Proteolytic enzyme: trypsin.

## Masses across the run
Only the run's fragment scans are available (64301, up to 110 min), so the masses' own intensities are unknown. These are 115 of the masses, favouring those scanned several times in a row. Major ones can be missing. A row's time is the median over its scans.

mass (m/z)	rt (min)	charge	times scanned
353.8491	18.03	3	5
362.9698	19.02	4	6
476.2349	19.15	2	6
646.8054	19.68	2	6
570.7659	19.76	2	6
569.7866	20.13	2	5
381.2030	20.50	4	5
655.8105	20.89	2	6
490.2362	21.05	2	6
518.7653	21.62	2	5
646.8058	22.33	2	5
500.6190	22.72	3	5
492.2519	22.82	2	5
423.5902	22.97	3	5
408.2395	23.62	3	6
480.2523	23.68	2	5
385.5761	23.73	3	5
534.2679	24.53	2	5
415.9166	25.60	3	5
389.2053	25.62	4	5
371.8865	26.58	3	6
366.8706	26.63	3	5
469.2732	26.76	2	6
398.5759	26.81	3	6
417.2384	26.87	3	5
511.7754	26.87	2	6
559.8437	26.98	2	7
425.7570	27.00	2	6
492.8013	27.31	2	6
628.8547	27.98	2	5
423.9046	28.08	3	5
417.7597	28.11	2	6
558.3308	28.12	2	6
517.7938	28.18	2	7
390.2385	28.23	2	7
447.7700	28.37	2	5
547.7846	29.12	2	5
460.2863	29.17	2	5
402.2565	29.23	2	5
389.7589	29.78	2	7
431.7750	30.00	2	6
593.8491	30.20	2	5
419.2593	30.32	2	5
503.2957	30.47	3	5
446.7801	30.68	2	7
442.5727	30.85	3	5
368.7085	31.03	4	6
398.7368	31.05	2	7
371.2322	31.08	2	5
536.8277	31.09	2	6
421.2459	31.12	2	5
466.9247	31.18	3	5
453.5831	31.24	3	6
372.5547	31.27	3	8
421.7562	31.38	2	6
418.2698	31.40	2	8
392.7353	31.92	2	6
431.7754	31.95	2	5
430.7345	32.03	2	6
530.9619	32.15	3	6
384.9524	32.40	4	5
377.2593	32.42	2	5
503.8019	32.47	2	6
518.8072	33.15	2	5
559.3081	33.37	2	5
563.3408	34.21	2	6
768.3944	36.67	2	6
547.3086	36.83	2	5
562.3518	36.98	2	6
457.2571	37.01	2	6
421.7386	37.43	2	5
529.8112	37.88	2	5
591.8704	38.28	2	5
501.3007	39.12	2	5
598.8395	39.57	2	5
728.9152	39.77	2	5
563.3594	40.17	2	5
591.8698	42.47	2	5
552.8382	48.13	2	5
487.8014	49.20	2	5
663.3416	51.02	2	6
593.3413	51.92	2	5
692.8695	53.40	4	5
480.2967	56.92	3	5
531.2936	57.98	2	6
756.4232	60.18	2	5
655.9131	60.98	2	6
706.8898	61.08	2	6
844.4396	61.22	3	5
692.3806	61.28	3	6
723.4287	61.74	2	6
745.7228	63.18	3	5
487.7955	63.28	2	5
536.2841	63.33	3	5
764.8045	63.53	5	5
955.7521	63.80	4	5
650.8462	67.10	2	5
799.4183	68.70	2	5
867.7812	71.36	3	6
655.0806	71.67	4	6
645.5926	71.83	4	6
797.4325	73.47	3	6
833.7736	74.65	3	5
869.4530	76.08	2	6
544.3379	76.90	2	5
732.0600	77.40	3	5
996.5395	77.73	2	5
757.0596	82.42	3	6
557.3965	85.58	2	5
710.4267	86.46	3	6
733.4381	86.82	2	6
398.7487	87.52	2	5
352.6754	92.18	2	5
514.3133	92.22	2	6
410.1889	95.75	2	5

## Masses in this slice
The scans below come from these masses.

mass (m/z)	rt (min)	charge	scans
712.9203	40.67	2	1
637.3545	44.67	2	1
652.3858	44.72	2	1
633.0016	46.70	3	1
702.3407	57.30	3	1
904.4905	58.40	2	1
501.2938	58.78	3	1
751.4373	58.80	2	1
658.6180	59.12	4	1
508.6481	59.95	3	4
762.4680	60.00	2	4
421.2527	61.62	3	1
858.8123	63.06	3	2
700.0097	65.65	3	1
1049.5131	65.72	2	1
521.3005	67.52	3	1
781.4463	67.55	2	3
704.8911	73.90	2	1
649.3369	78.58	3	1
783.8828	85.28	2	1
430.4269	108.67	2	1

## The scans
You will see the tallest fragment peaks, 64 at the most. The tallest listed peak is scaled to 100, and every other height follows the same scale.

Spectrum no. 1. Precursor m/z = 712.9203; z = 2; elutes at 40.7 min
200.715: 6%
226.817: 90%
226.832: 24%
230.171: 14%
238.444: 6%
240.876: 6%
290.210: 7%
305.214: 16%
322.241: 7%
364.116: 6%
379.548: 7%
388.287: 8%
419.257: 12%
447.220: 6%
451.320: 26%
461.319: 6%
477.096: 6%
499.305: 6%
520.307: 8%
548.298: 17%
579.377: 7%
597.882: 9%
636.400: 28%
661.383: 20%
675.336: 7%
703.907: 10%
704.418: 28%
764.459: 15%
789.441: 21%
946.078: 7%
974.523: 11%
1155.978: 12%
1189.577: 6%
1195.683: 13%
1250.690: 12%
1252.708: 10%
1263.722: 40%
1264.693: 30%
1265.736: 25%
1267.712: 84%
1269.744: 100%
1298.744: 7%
Peak identities: intact tag 305.214, b1 419.257, y1 451.320, a2 520.307, b2 548.298, y2 579.377, y3 636.400, b3 661.383, y4 764.459, b4 789.441, b6 974.523
Matches: {"(+304.21)-NELQGQK(+304.21)": "99%"}

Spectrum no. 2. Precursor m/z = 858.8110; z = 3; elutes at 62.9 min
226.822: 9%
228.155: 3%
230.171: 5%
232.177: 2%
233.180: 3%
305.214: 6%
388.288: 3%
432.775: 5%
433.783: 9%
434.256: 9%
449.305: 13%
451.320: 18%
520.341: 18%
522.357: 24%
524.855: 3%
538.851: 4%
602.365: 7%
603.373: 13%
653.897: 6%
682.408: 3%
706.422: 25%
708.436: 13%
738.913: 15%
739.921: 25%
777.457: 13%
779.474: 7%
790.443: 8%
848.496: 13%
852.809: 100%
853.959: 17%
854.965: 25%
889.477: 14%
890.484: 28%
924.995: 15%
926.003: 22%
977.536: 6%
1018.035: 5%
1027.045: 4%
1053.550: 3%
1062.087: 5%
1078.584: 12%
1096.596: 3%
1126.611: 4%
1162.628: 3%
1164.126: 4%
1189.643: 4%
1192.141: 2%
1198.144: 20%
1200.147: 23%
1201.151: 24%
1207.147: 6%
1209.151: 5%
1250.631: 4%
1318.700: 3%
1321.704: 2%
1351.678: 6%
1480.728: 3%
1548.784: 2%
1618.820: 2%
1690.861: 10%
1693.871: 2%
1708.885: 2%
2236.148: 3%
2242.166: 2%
Peak identities: intact tag 305.214, b2^2 433.783, b1 434.256, y1 451.320, y2 522.357, b4^2 538.851, y3 708.436, y4 779.474, parent-H2O^3 852.809, b12-H2O^2 924.995, b13-H2O^2 1018.035, b14-H2O^2 1053.550
Matches: {"(+304.21)-EK(+304.21)PLDMGDTEAAWAK(+304.21)": "70%"}

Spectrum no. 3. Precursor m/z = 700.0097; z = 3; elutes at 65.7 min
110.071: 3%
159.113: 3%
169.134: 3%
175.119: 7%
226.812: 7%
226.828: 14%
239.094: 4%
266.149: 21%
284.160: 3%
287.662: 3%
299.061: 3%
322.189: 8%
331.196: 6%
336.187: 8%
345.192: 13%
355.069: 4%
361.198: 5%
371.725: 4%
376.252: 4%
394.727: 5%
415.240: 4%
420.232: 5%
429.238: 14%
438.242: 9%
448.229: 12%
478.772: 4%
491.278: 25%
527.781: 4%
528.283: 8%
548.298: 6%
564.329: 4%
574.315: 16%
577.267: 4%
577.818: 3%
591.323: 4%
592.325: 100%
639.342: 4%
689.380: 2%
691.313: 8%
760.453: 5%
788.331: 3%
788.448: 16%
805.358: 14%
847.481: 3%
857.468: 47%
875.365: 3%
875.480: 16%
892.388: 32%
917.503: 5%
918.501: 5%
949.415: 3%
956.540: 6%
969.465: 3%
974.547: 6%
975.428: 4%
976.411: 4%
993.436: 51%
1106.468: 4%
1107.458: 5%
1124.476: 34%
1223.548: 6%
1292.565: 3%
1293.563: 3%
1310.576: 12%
Peak identities: y1 175.119, PVS-H2O internal 266.149, PVS internal 284.160, y2 361.198, b1 376.252, y3 448.229, b2 491.278, a3 564.329, b3-H2O 574.315, y4 577.267, b3 592.325, b4 689.380, y5 691.313, a5 760.453, y6-NH3 788.331, b5 788.448, y6 805.358, a6 847.481, b6-H2O 857.468, y7-NH3 875.365, b6 875.480, y7 892.388, b7-H2O 956.540, b7 974.547, y8-H2O 975.428, y8-NH3 976.411, y8 993.436, y9-H2O 1106.468, y9-NH3 1107.458, y9 1124.476, y10 1223.548, y11-H2O 1292.565, y11-H2O 13C 1293.563, y11 1310.576
Matches: {"(+304.21)-ADTPVSVMTSNNESWR": "99%"}

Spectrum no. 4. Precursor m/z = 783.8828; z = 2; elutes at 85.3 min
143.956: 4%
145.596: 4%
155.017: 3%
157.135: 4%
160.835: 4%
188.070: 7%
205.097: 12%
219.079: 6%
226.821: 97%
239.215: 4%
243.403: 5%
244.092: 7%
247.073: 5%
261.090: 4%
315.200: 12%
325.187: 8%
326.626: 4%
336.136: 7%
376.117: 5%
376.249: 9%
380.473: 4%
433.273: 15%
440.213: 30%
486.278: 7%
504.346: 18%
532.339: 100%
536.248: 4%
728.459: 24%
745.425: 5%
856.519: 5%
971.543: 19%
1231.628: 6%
Peak identities: y1 205.097, DM-CO internal 219.079, QD internal 244.092, DM internal 247.073, ME internal 261.090, PVQ internal 325.187, y2 336.136, DME internal 376.117, b1 376.249, b2 433.273, PVQD internal 440.213, a3 504.346, b3 532.339, b5 728.459, b6 856.519, b7 971.543, b9 1231.628
Matches: {"(+304.21)-AGVPVQDMEMW": "99%"}

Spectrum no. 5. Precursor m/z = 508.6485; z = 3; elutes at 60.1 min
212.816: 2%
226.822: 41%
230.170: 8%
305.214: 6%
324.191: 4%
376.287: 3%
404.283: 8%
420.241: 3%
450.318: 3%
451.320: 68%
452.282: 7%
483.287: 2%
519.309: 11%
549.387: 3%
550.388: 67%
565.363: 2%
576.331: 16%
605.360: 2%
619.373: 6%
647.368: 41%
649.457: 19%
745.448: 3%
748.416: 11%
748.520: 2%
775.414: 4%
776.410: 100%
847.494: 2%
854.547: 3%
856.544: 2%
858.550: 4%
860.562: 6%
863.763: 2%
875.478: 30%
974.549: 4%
Peak identities: intact tag 305.214, a1 376.287, b1 404.283, y1 451.320, b2 519.309, y2 550.388, b3 576.331, a4 619.373, b4 647.368, y3 649.457, a5 748.416, y4 748.520, b5 776.410, b6 875.478, b7 974.549
Matches: {"(+304.21)-VDGAEVVVK(+304.21)": "99%"}

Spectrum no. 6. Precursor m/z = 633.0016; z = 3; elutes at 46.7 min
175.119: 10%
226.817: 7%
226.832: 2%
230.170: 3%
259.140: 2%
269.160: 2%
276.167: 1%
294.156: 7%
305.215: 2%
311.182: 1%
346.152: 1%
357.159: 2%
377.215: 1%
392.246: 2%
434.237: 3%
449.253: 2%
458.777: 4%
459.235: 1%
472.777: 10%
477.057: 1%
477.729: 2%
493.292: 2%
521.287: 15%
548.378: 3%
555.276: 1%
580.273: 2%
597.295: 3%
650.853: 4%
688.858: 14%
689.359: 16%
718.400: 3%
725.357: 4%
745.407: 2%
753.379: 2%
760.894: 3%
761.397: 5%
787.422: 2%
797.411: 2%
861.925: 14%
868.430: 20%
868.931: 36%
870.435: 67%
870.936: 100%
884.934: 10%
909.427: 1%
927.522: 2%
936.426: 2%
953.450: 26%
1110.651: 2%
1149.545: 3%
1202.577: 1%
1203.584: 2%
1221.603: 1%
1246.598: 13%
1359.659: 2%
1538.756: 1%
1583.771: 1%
Peak identities: y1 175.119, y2-NH3 259.140, y2 276.167, intact tag 305.215, PGR internal 311.182, PMQ internal 357.159, y3 377.215, b1 392.246, y4 434.237, b6^2 472.777, a2 493.292, b2 521.287, y9^2 555.276, y5-NH3 580.273, y5 597.295, b9^2 650.853, y12^2 688.858, y12^2 13C 689.359, y6 725.357, y13^2 753.379, b11^2 760.894, b11^2 13C 761.397, b6-NH3 927.522, y8-NH3 936.426, y8 953.450, y10-NH3 1149.545, y11-NH3 1246.598
Matches: {"(+304.21)-SELPGRPMQYGTTR": "99%"}

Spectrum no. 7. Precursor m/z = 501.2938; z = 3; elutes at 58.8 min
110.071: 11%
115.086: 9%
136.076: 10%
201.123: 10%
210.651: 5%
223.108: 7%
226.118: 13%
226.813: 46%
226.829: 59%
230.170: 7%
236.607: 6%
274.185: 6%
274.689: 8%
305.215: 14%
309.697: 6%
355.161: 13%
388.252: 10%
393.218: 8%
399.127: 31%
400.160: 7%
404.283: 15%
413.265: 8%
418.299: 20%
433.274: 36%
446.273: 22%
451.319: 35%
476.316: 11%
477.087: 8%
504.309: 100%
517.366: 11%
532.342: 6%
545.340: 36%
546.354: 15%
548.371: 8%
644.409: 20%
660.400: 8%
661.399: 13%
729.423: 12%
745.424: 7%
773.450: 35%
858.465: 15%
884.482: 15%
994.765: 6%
Peak identities: PQ internal 226.118, intact tag 305.215, PQE internal 355.161, b2 433.274, y4 446.273, a3 476.316, b3 504.309, y5 545.340, y6 644.409, b5 729.423, y7 773.450, b6 858.465, y8-NH3 884.482
Matches: {"(+304.21)-GAAPQEVVSAIR": "99%"}

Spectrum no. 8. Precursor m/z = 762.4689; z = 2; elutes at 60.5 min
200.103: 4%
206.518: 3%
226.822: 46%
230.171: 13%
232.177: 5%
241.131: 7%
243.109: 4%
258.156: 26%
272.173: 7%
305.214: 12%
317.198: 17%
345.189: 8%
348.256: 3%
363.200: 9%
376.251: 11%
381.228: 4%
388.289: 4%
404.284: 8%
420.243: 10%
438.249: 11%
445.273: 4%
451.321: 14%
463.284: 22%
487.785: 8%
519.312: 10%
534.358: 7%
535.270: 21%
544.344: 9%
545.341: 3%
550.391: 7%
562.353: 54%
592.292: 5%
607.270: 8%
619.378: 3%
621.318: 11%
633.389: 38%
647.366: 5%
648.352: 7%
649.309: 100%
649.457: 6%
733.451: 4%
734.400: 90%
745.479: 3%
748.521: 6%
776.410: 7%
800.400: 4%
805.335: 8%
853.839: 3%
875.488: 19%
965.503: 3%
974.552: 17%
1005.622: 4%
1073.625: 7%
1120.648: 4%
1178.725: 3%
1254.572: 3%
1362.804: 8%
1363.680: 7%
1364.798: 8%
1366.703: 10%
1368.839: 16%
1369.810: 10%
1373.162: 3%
The same neutral mass as scan 5, at another charge and at about the same time. Recurring here: that scan's b4, b5, b6, b7, y1, y2, y3 and y4.
Peak identities: intact tag 305.214, b1 404.284, y1 451.321, b2 519.312, y2 550.391, a4 619.378, b4 647.366, y3 649.457, y4 748.521, b5 776.410, b6 875.488, b7 974.552, y7 1005.622, b8 1073.625, y8 1120.648
Matches: {"(+304.21)-VDGAEVVVK(+304.21)": "90%"}

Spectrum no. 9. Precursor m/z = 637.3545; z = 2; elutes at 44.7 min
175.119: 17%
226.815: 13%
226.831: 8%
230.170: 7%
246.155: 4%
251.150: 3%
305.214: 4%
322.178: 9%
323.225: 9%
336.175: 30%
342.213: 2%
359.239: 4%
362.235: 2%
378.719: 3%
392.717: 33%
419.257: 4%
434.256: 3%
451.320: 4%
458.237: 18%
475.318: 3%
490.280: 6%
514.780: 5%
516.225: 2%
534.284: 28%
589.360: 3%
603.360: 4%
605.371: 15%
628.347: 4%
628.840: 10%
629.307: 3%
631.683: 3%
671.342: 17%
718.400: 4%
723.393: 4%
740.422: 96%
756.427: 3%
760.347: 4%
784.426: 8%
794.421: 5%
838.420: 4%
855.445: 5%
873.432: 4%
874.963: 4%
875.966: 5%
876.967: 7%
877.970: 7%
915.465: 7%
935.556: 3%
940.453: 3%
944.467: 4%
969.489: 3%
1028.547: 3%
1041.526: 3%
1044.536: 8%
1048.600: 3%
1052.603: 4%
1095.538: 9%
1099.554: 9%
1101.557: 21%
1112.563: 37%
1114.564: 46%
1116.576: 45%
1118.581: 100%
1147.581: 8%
Peak identities: y1 175.119, y2 246.155, intact tag 305.214, y3-NH3 342.213, y3 359.239, b4^2 392.717, b1 419.257, b5^2 458.237, y4 490.280, b6^2 514.780, b2 534.284, y5 603.360, parent-H2O^2 628.347, parent-NH3^2 628.840, b3 671.342, y6-NH3 723.393, y6 740.422, a4 756.427, b4 784.426, y7-NH3 838.420, y7 855.445, b5 915.465, b6 1028.547
Matches: {"(+304.21)-NDHLMLAR": "99%"}

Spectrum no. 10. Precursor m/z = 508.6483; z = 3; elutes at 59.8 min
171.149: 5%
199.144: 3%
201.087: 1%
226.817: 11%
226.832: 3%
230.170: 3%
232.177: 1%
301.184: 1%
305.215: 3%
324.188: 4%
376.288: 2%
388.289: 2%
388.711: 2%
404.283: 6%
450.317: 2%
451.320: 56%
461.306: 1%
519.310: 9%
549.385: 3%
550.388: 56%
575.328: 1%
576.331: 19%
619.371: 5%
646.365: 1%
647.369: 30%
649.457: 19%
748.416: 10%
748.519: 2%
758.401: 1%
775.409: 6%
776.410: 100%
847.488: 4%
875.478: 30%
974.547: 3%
The same neutral mass as scan 8, at another charge. Recurring here: that scan's b4, b5, b6, b7, y1, y2, y3 and y4.
Peak identities: VV-CO internal 171.149, VV internal 199.144, AE internal 201.087, intact tag 305.215, a1 376.288, b1 404.283, y1 451.320, b2 519.310, y2 550.388, b3 576.331, a4 619.371, b4 647.369, y3 649.457, a5 748.416, y4 748.519, b5-H2O 758.401, b5 776.410, a6 847.488, b6 875.478, b7 974.547
Matches: {"(+304.21)-VDGAEVVVK(+304.21)": "99%"}

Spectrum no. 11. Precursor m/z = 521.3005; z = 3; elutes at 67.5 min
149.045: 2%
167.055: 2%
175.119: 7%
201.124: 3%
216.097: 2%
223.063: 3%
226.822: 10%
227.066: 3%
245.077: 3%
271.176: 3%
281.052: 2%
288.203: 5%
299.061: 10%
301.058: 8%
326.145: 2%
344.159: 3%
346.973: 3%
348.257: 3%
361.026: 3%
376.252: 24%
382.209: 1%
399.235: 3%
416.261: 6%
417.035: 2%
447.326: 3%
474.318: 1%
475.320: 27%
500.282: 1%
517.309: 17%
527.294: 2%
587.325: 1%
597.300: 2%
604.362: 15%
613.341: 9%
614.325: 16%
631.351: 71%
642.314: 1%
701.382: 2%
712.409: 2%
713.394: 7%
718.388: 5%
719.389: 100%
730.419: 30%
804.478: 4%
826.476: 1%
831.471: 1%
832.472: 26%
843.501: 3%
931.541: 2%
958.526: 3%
Peak identities: y1 175.119, NT internal 216.097, ED-H2O internal 227.066, ED internal 245.077, y2-NH3 271.176, y2 288.203, NTQ-H2O internal 326.145, NTQ internal 344.159, a1 348.257, b1 376.252, y3-NH3 399.235, y3 416.261, a2 447.326, b2 475.320, y4-NH3 500.282, y4 517.309, b3 604.362, y5-H2O 613.341, y5-NH3 614.325, y5 631.351, b4-H2O 701.382, y6-H2O 712.409, y6-NH3 713.394, b4 719.389, y6 730.419, a5 804.478, y7-NH3 826.476, b5 832.472, y7 843.501, b6 931.541, y8 958.526
Matches: {"(+304.21)-AVEDLVNTQIR": "99%"}

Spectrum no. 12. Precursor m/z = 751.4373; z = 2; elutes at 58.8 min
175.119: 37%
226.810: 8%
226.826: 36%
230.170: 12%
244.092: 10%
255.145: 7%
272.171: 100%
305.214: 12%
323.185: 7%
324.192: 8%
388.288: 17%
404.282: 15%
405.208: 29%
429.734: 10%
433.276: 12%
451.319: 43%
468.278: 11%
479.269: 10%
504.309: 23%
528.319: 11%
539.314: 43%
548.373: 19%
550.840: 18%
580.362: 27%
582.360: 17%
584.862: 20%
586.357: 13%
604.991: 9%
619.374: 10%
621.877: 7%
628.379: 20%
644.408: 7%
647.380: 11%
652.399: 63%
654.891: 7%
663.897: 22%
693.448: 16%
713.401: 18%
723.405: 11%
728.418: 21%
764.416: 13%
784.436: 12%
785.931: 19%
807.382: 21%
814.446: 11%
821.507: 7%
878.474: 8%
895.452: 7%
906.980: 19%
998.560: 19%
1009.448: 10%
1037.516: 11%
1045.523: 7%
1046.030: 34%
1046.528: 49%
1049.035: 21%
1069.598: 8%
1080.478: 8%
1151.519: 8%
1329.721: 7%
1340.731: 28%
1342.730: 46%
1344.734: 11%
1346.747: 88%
Same neutral mass as scan 7, at another charge and at about the same time. The peaks in common include that scan's b2, b3 and y6.
Peak identities: y1 175.119, intact tag 305.214, b2 433.276, b3 504.309, y6 644.408, y9 998.560, y10 1069.598
Matches: {"(+304.21)-GAAPQEVVSAIR": "90%"}
Likely also present: (+304.21)-LRELGVQAASDTVSDTER (3+, m/z 751.07): y3 405.208, y7 807.382, y9 1009.448, y10 1080.478, y11 1151.519

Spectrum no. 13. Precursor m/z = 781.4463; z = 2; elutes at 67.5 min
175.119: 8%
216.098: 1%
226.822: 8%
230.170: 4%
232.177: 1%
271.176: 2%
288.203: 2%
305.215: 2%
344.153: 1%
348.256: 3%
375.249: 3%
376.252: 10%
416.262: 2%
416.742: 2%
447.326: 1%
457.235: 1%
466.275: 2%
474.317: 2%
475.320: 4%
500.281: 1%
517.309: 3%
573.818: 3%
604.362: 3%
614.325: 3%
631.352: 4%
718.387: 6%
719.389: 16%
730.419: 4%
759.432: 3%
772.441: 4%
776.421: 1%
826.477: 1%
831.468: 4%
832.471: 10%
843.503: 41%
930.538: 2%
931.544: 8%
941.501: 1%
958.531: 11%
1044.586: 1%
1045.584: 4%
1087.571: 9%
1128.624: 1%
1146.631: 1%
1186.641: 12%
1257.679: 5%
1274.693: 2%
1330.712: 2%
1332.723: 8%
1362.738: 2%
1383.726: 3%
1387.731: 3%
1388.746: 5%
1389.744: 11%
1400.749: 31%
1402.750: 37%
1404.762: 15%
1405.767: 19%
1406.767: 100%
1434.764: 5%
The same neutral mass as scan 11, in a different charge state and at about the same time. Recurring here: scan 11's y1, y2, y3, y4, y5, y6, y7 and y8.
Peak identities: y1 175.119, y2-NH3 271.176, y2 288.203, intact tag 305.215, NTQ internal 344.153, a1 348.256, b1 376.252, y3 416.262, a2 447.326, b2 475.320, y4-NH3 500.281, y4 517.309, b3 604.362, y5-NH3 614.325, y5 631.352, b4 719.389, y6 730.419, parent-H2O^2 772.441, y7-NH3 826.477, b5 832.471, y7 843.503, b6 931.544, y8-NH3 941.501, y8 958.531, b7 1045.584, y9 1087.571, b8-H2O 1128.624, b8 1146.631, y10 1186.641, b9 1274.693
Matches: {"(+304.21)-AVEDLVNTQIR": "99%"}

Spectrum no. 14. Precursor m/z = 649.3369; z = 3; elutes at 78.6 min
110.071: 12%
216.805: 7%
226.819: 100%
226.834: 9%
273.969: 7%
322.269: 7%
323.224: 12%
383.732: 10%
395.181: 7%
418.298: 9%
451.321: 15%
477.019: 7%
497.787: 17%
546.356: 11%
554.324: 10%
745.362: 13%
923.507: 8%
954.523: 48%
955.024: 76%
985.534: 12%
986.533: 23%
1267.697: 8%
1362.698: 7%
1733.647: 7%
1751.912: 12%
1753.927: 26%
Peak identities: none
Matches: unassigned

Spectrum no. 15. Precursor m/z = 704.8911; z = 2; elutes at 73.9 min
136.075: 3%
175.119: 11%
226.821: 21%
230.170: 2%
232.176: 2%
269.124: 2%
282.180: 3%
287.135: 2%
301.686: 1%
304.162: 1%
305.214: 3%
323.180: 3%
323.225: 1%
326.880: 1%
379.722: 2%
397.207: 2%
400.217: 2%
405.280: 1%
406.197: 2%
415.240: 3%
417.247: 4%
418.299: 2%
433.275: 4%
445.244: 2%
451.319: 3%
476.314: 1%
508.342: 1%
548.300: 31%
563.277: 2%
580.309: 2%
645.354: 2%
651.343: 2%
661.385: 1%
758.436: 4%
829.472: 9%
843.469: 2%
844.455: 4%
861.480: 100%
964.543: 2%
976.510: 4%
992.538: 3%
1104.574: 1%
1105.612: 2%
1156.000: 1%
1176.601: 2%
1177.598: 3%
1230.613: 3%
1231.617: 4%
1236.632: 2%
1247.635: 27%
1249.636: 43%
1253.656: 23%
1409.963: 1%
Peak identities: imm Y 136.075, y1 175.119, PLA internal 282.180, y2-NH3 287.135, y2 304.162, intact tag 305.214, DPLA internal 397.207, y3-NH3 400.217, a1 405.280, YLE internal 406.197, y3 417.247, b1 433.275, PLAY internal 445.244, b2 548.300, y4-NH3 563.277, y4 580.309, b3 645.354, y5 651.343, b4 758.436, b5 829.472, y7-H2O 843.469, y7-NH3 844.455, y7 861.480, a6 964.543, y8 976.510, b6 992.538, b7 1105.612
Matches: {"(+304.21)-QDPLAYLER": "99%"}

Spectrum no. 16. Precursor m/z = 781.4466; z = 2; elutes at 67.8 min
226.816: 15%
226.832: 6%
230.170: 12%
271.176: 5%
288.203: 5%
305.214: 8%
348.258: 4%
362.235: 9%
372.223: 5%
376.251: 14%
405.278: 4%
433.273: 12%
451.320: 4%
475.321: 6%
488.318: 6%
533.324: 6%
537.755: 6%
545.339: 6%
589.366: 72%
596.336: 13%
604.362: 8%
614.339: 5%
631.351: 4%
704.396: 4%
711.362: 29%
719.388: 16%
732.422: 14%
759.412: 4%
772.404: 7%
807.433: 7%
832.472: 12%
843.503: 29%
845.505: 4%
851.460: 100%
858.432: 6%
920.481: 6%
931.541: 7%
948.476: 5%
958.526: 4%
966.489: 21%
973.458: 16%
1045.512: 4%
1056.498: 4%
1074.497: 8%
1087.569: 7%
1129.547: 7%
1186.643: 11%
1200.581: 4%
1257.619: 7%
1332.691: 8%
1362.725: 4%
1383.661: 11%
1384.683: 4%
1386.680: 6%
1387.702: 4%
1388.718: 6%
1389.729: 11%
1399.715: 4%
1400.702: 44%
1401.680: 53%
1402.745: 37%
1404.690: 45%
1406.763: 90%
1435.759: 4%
Same precursor as scan 13 and at about the same time. The peaks in common include scan 13's b5, b6, y2, y5, y7, y8, y9 and y10.
Peak identities: y2-NH3 271.176, y2 288.203, intact tag 305.214, a1 348.258, b1 376.251, b2 475.321, b3 604.362, y5 631.351, b4 719.388, b5 832.472, y7 843.503, b6 931.541, y8 958.526, y9 1087.569, y10 1186.643
Matches: {"(+304.21)-AVEDLVNTQIR": "90%"}

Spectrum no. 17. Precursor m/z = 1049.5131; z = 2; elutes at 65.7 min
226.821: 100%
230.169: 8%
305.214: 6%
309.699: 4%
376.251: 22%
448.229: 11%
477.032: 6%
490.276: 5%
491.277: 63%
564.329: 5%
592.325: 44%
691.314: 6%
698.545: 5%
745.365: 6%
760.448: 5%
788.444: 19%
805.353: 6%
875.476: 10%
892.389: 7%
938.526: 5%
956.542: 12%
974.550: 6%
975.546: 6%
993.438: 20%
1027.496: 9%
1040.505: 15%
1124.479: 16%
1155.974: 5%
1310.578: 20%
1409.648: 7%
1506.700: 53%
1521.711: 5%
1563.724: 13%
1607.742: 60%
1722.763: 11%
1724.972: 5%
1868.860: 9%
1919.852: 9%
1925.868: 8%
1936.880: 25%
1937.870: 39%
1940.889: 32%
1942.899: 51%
The same neutral mass as scan 3, in a different charge state and at about the same time. Shared peaks include scan 3's b7, y3, y5, y6, y7, y8, y9 and y11.
Peak identities: intact tag 305.214, b1 376.251, y3 448.229, b2 491.277, a3 564.329, b3 592.325, y5 691.314, a5 760.448, b5 788.444, y6 805.353, b6 875.476, y7 892.389, b7-H2O 956.542, b7 974.550, b7 13C 975.546, y8 993.438, parent-H2O^2 1040.505, y9 1124.479, y11 1310.578, y12 1409.648, y13 1506.700, y14 1607.742, y15 1722.763
Matches: {"(+304.21)-ADTPVSVMTSNNESWR": "99%"}

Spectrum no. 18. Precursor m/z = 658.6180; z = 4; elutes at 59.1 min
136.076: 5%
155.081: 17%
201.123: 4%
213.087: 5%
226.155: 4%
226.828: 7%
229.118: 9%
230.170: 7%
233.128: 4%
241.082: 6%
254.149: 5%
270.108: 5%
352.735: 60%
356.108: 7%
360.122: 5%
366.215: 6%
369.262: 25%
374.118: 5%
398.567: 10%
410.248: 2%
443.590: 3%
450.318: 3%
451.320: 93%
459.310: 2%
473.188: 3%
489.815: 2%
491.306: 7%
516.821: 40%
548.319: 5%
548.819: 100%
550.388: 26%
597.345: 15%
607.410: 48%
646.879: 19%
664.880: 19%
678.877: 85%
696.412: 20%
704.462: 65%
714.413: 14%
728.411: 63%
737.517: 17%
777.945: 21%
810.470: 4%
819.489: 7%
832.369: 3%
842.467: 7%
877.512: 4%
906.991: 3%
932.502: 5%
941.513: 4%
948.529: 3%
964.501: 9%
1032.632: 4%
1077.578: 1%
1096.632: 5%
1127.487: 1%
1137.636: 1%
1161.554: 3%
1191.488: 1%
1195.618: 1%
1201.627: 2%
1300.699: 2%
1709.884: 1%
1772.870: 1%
Peak identities: imm Y 136.076, PG internal 155.081, VE-CO internal 201.123, DP internal 213.087, VE internal 229.118, PGV internal 254.149, DPG internal 270.108, y4^2 352.735, EED-H2O internal 356.108, PM(+15.99)D internal 360.122, b1^2 369.262, EED internal 374.118, y5^2 410.248, y1 451.320, VEED internal 473.188, b3^2 491.306, b4^2 548.819, y2 550.388, b5^2 597.345, y3 607.410, b6^2 678.877, y4 704.462, b7^2 728.411, b1 737.517, b8^2 777.945, y5 819.489, b9^2 842.467, b10^2 906.991, y6 948.529, b11^2 964.501, b4-CH4SO 1032.632, y7 1077.578, b4 1096.632
Matches: {"(+304.21)-K(+304.21)PM(+15.99)DPYVVEEDPGVK(+304.21)": "99%"}

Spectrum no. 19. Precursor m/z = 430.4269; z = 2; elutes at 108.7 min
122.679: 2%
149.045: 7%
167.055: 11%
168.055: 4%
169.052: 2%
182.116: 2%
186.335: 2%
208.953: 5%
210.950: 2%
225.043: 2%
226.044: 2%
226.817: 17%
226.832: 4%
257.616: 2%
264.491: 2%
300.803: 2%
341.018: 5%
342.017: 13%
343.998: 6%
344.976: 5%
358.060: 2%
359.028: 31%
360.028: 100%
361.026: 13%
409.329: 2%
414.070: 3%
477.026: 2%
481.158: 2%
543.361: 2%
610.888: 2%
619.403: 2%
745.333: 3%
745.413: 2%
Peak identities: none
Matches: not identified

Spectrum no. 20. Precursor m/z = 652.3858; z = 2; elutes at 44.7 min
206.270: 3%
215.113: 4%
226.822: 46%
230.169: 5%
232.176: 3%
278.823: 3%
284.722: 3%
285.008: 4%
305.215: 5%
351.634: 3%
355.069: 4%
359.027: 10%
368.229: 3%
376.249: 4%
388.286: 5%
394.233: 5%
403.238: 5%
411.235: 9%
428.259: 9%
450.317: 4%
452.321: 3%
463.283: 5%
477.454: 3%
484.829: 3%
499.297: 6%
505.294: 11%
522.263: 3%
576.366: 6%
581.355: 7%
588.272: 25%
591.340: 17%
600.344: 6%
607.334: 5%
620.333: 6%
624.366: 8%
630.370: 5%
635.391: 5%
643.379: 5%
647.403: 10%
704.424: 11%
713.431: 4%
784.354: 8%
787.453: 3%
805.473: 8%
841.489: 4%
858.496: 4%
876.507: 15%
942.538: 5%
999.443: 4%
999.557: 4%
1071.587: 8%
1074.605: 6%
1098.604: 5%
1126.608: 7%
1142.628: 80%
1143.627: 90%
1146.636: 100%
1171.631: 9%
Peak identities: y2-NH3 215.113, intact tag 305.215, y4-NH3 411.235, y4 428.259, b2 463.283, y5 499.297, b3 591.340, y6 600.344, parent-H2O^2 643.379, b4 704.424, y7 713.431, b5-H2O 787.453, b5 805.473, y8 841.489, b6-H2O 858.496, b6 876.507, y9 942.538
Matches: {"(+304.21)-GTQITAPVGR": "99%"}

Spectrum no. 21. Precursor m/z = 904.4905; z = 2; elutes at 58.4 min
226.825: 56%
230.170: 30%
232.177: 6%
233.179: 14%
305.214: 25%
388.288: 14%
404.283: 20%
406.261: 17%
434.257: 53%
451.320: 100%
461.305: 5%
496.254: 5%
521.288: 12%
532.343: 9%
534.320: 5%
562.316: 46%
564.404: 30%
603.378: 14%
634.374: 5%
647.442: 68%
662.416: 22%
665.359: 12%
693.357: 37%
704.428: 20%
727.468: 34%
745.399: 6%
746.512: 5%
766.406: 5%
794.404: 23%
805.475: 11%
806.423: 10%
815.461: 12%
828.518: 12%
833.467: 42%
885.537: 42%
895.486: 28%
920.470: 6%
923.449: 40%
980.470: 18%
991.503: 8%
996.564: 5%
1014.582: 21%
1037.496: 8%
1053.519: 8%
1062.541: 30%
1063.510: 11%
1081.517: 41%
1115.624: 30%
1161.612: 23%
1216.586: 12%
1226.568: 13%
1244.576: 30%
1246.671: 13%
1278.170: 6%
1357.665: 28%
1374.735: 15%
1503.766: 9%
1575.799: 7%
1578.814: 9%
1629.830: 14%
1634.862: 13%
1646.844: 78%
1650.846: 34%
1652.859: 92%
Peak identities: intact tag 305.214, a1 406.261, b1 434.257, y1 451.320, a2 534.320, b2 562.316, y2 564.404, a3 665.359, b3 693.357, y3 727.468, a4 766.406, b4 794.404, y4 828.518, y5 885.537, parent-H2O^2 895.486, b5 923.449, b6 980.470, y6-H2O 996.564, y6 1014.582, a7 1053.519, b7-H2O 1063.510, b7 1081.517, y7 1115.624, a8 1216.586, b8-H2O 1226.568, b8 1244.576, y8 1246.671, b9 1357.665, y9 1374.735
Matches: {"(+304.21)-EQMTEGTYLK(+304.21)": "99%"}
Likely also present: (+304.21)-TDLGDNAAVPVK(+304.21) (2+, m/z 904.52): b2 521.288, b3 634.374, y3 647.442, y4 746.512, b5 806.423, b6 920.470, b7 991.503, b8 1062.541, b9 1161.612

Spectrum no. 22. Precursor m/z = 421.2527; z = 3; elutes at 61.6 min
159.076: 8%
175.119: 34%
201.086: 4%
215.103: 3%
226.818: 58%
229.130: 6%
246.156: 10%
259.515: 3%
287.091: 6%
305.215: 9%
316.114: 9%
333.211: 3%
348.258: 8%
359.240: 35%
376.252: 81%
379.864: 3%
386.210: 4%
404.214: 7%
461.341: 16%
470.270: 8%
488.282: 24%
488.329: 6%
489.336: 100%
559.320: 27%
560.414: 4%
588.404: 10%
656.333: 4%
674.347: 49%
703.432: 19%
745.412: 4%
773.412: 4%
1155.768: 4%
Peak identities: y1 175.119, AE internal 201.086, VD internal 215.103, y2-NH3 229.130, y2 246.156, intact tag 305.215, DAE internal 316.114, a1 348.258, y3 359.240, b1 376.252, a2 461.341, y4-H2O 470.270, y4 488.282, b2 489.336, y5 559.320, a3 560.414, b3 588.404, y6-H2O 656.333, y6 674.347, b4 703.432, y7 773.412
Matches: {"(+304.21)-ALVDAELAR": "99%"}

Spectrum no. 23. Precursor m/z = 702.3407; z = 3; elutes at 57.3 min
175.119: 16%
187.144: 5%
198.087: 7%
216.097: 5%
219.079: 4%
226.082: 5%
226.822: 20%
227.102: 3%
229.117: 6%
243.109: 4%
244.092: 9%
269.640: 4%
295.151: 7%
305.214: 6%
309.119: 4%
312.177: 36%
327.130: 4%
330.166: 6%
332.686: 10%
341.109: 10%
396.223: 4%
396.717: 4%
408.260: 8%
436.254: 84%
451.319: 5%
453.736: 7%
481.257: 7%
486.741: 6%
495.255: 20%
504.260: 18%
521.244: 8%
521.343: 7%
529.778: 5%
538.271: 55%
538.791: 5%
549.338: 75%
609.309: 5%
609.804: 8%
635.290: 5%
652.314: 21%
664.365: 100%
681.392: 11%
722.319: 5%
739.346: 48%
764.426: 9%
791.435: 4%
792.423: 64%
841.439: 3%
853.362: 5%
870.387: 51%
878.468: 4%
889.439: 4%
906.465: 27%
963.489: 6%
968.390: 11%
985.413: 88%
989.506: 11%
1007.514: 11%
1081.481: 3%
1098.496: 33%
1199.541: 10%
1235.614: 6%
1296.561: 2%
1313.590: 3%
Peak identities: y1 175.119, NT-H2O internal 198.087, NT internal 216.097, MS internal 219.079, PE internal 227.102, ID internal 229.117, QN internal 243.109, DQ internal 244.092, y4^2 269.640, y2-NH3 295.151, intact tag 305.214, y2 312.177, TLD internal 330.166, a1 408.260, b1 436.254, y4-NH3 521.244, a2 521.343, y4 538.271, b2 549.338, y5-NH3 635.290, y5 652.314, b3 664.365, y6-NH3 722.319, y6 739.346, a4 764.426, b4 792.423, y7-NH3 853.362, y7 870.387, a5 878.468, b5-NH3 889.439, b5 906.465, y8-NH3 968.390, y8 985.413, b6-H2O 989.506, b6 1007.514, y9 1098.496, y10 1199.541, b8 1235.614, y11-NH3 1296.561, y11 1313.590
Matches: {"(+304.21)-MIDQNTLDMSNPEHR": "99%"}

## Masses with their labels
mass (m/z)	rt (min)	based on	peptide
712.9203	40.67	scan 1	(+304.21)-NELQGQK(+304.21)
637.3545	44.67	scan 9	(+304.21)-NDHLMLAR
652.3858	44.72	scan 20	(+304.21)-GTQITAPVGR
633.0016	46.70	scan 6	(+304.21)-SELPGRPMQYGTTR
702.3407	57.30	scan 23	(+304.21)-MIDQNTLDMSNPEHR
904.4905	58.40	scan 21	(+304.21)-EQMTEGTYLK(+304.21)
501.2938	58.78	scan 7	(+304.21)-GAAPQEVVSAIR
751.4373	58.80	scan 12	(+304.21)-GAAPQEVVSAIR
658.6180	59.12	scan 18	(+304.21)-K(+304.21)PM(+15.99)DPYVVEEDPGVK(+304.21)
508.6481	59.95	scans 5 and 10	(+304.21)-VDGAEVVVK(+304.21)
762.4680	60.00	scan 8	(+304.21)-VDGAEVVVK(+304.21)
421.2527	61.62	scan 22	(+304.21)-ALVDAELAR
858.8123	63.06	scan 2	(+304.21)-EK(+304.21)PLDMGDTEAAWAK(+304.21) (uncertain)
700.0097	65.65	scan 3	(+304.21)-ADTPVSVMTSNNESWR
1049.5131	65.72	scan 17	(+304.21)-ADTPVSVMTSNNESWR
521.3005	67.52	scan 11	(+304.21)-AVEDLVNTQIR
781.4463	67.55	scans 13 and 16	(+304.21)-AVEDLVNTQIR
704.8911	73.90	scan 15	(+304.21)-QDPLAYLER
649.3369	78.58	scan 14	unknown
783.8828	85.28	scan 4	(+304.21)-AGVPVQDMEMW
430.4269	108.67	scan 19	unknown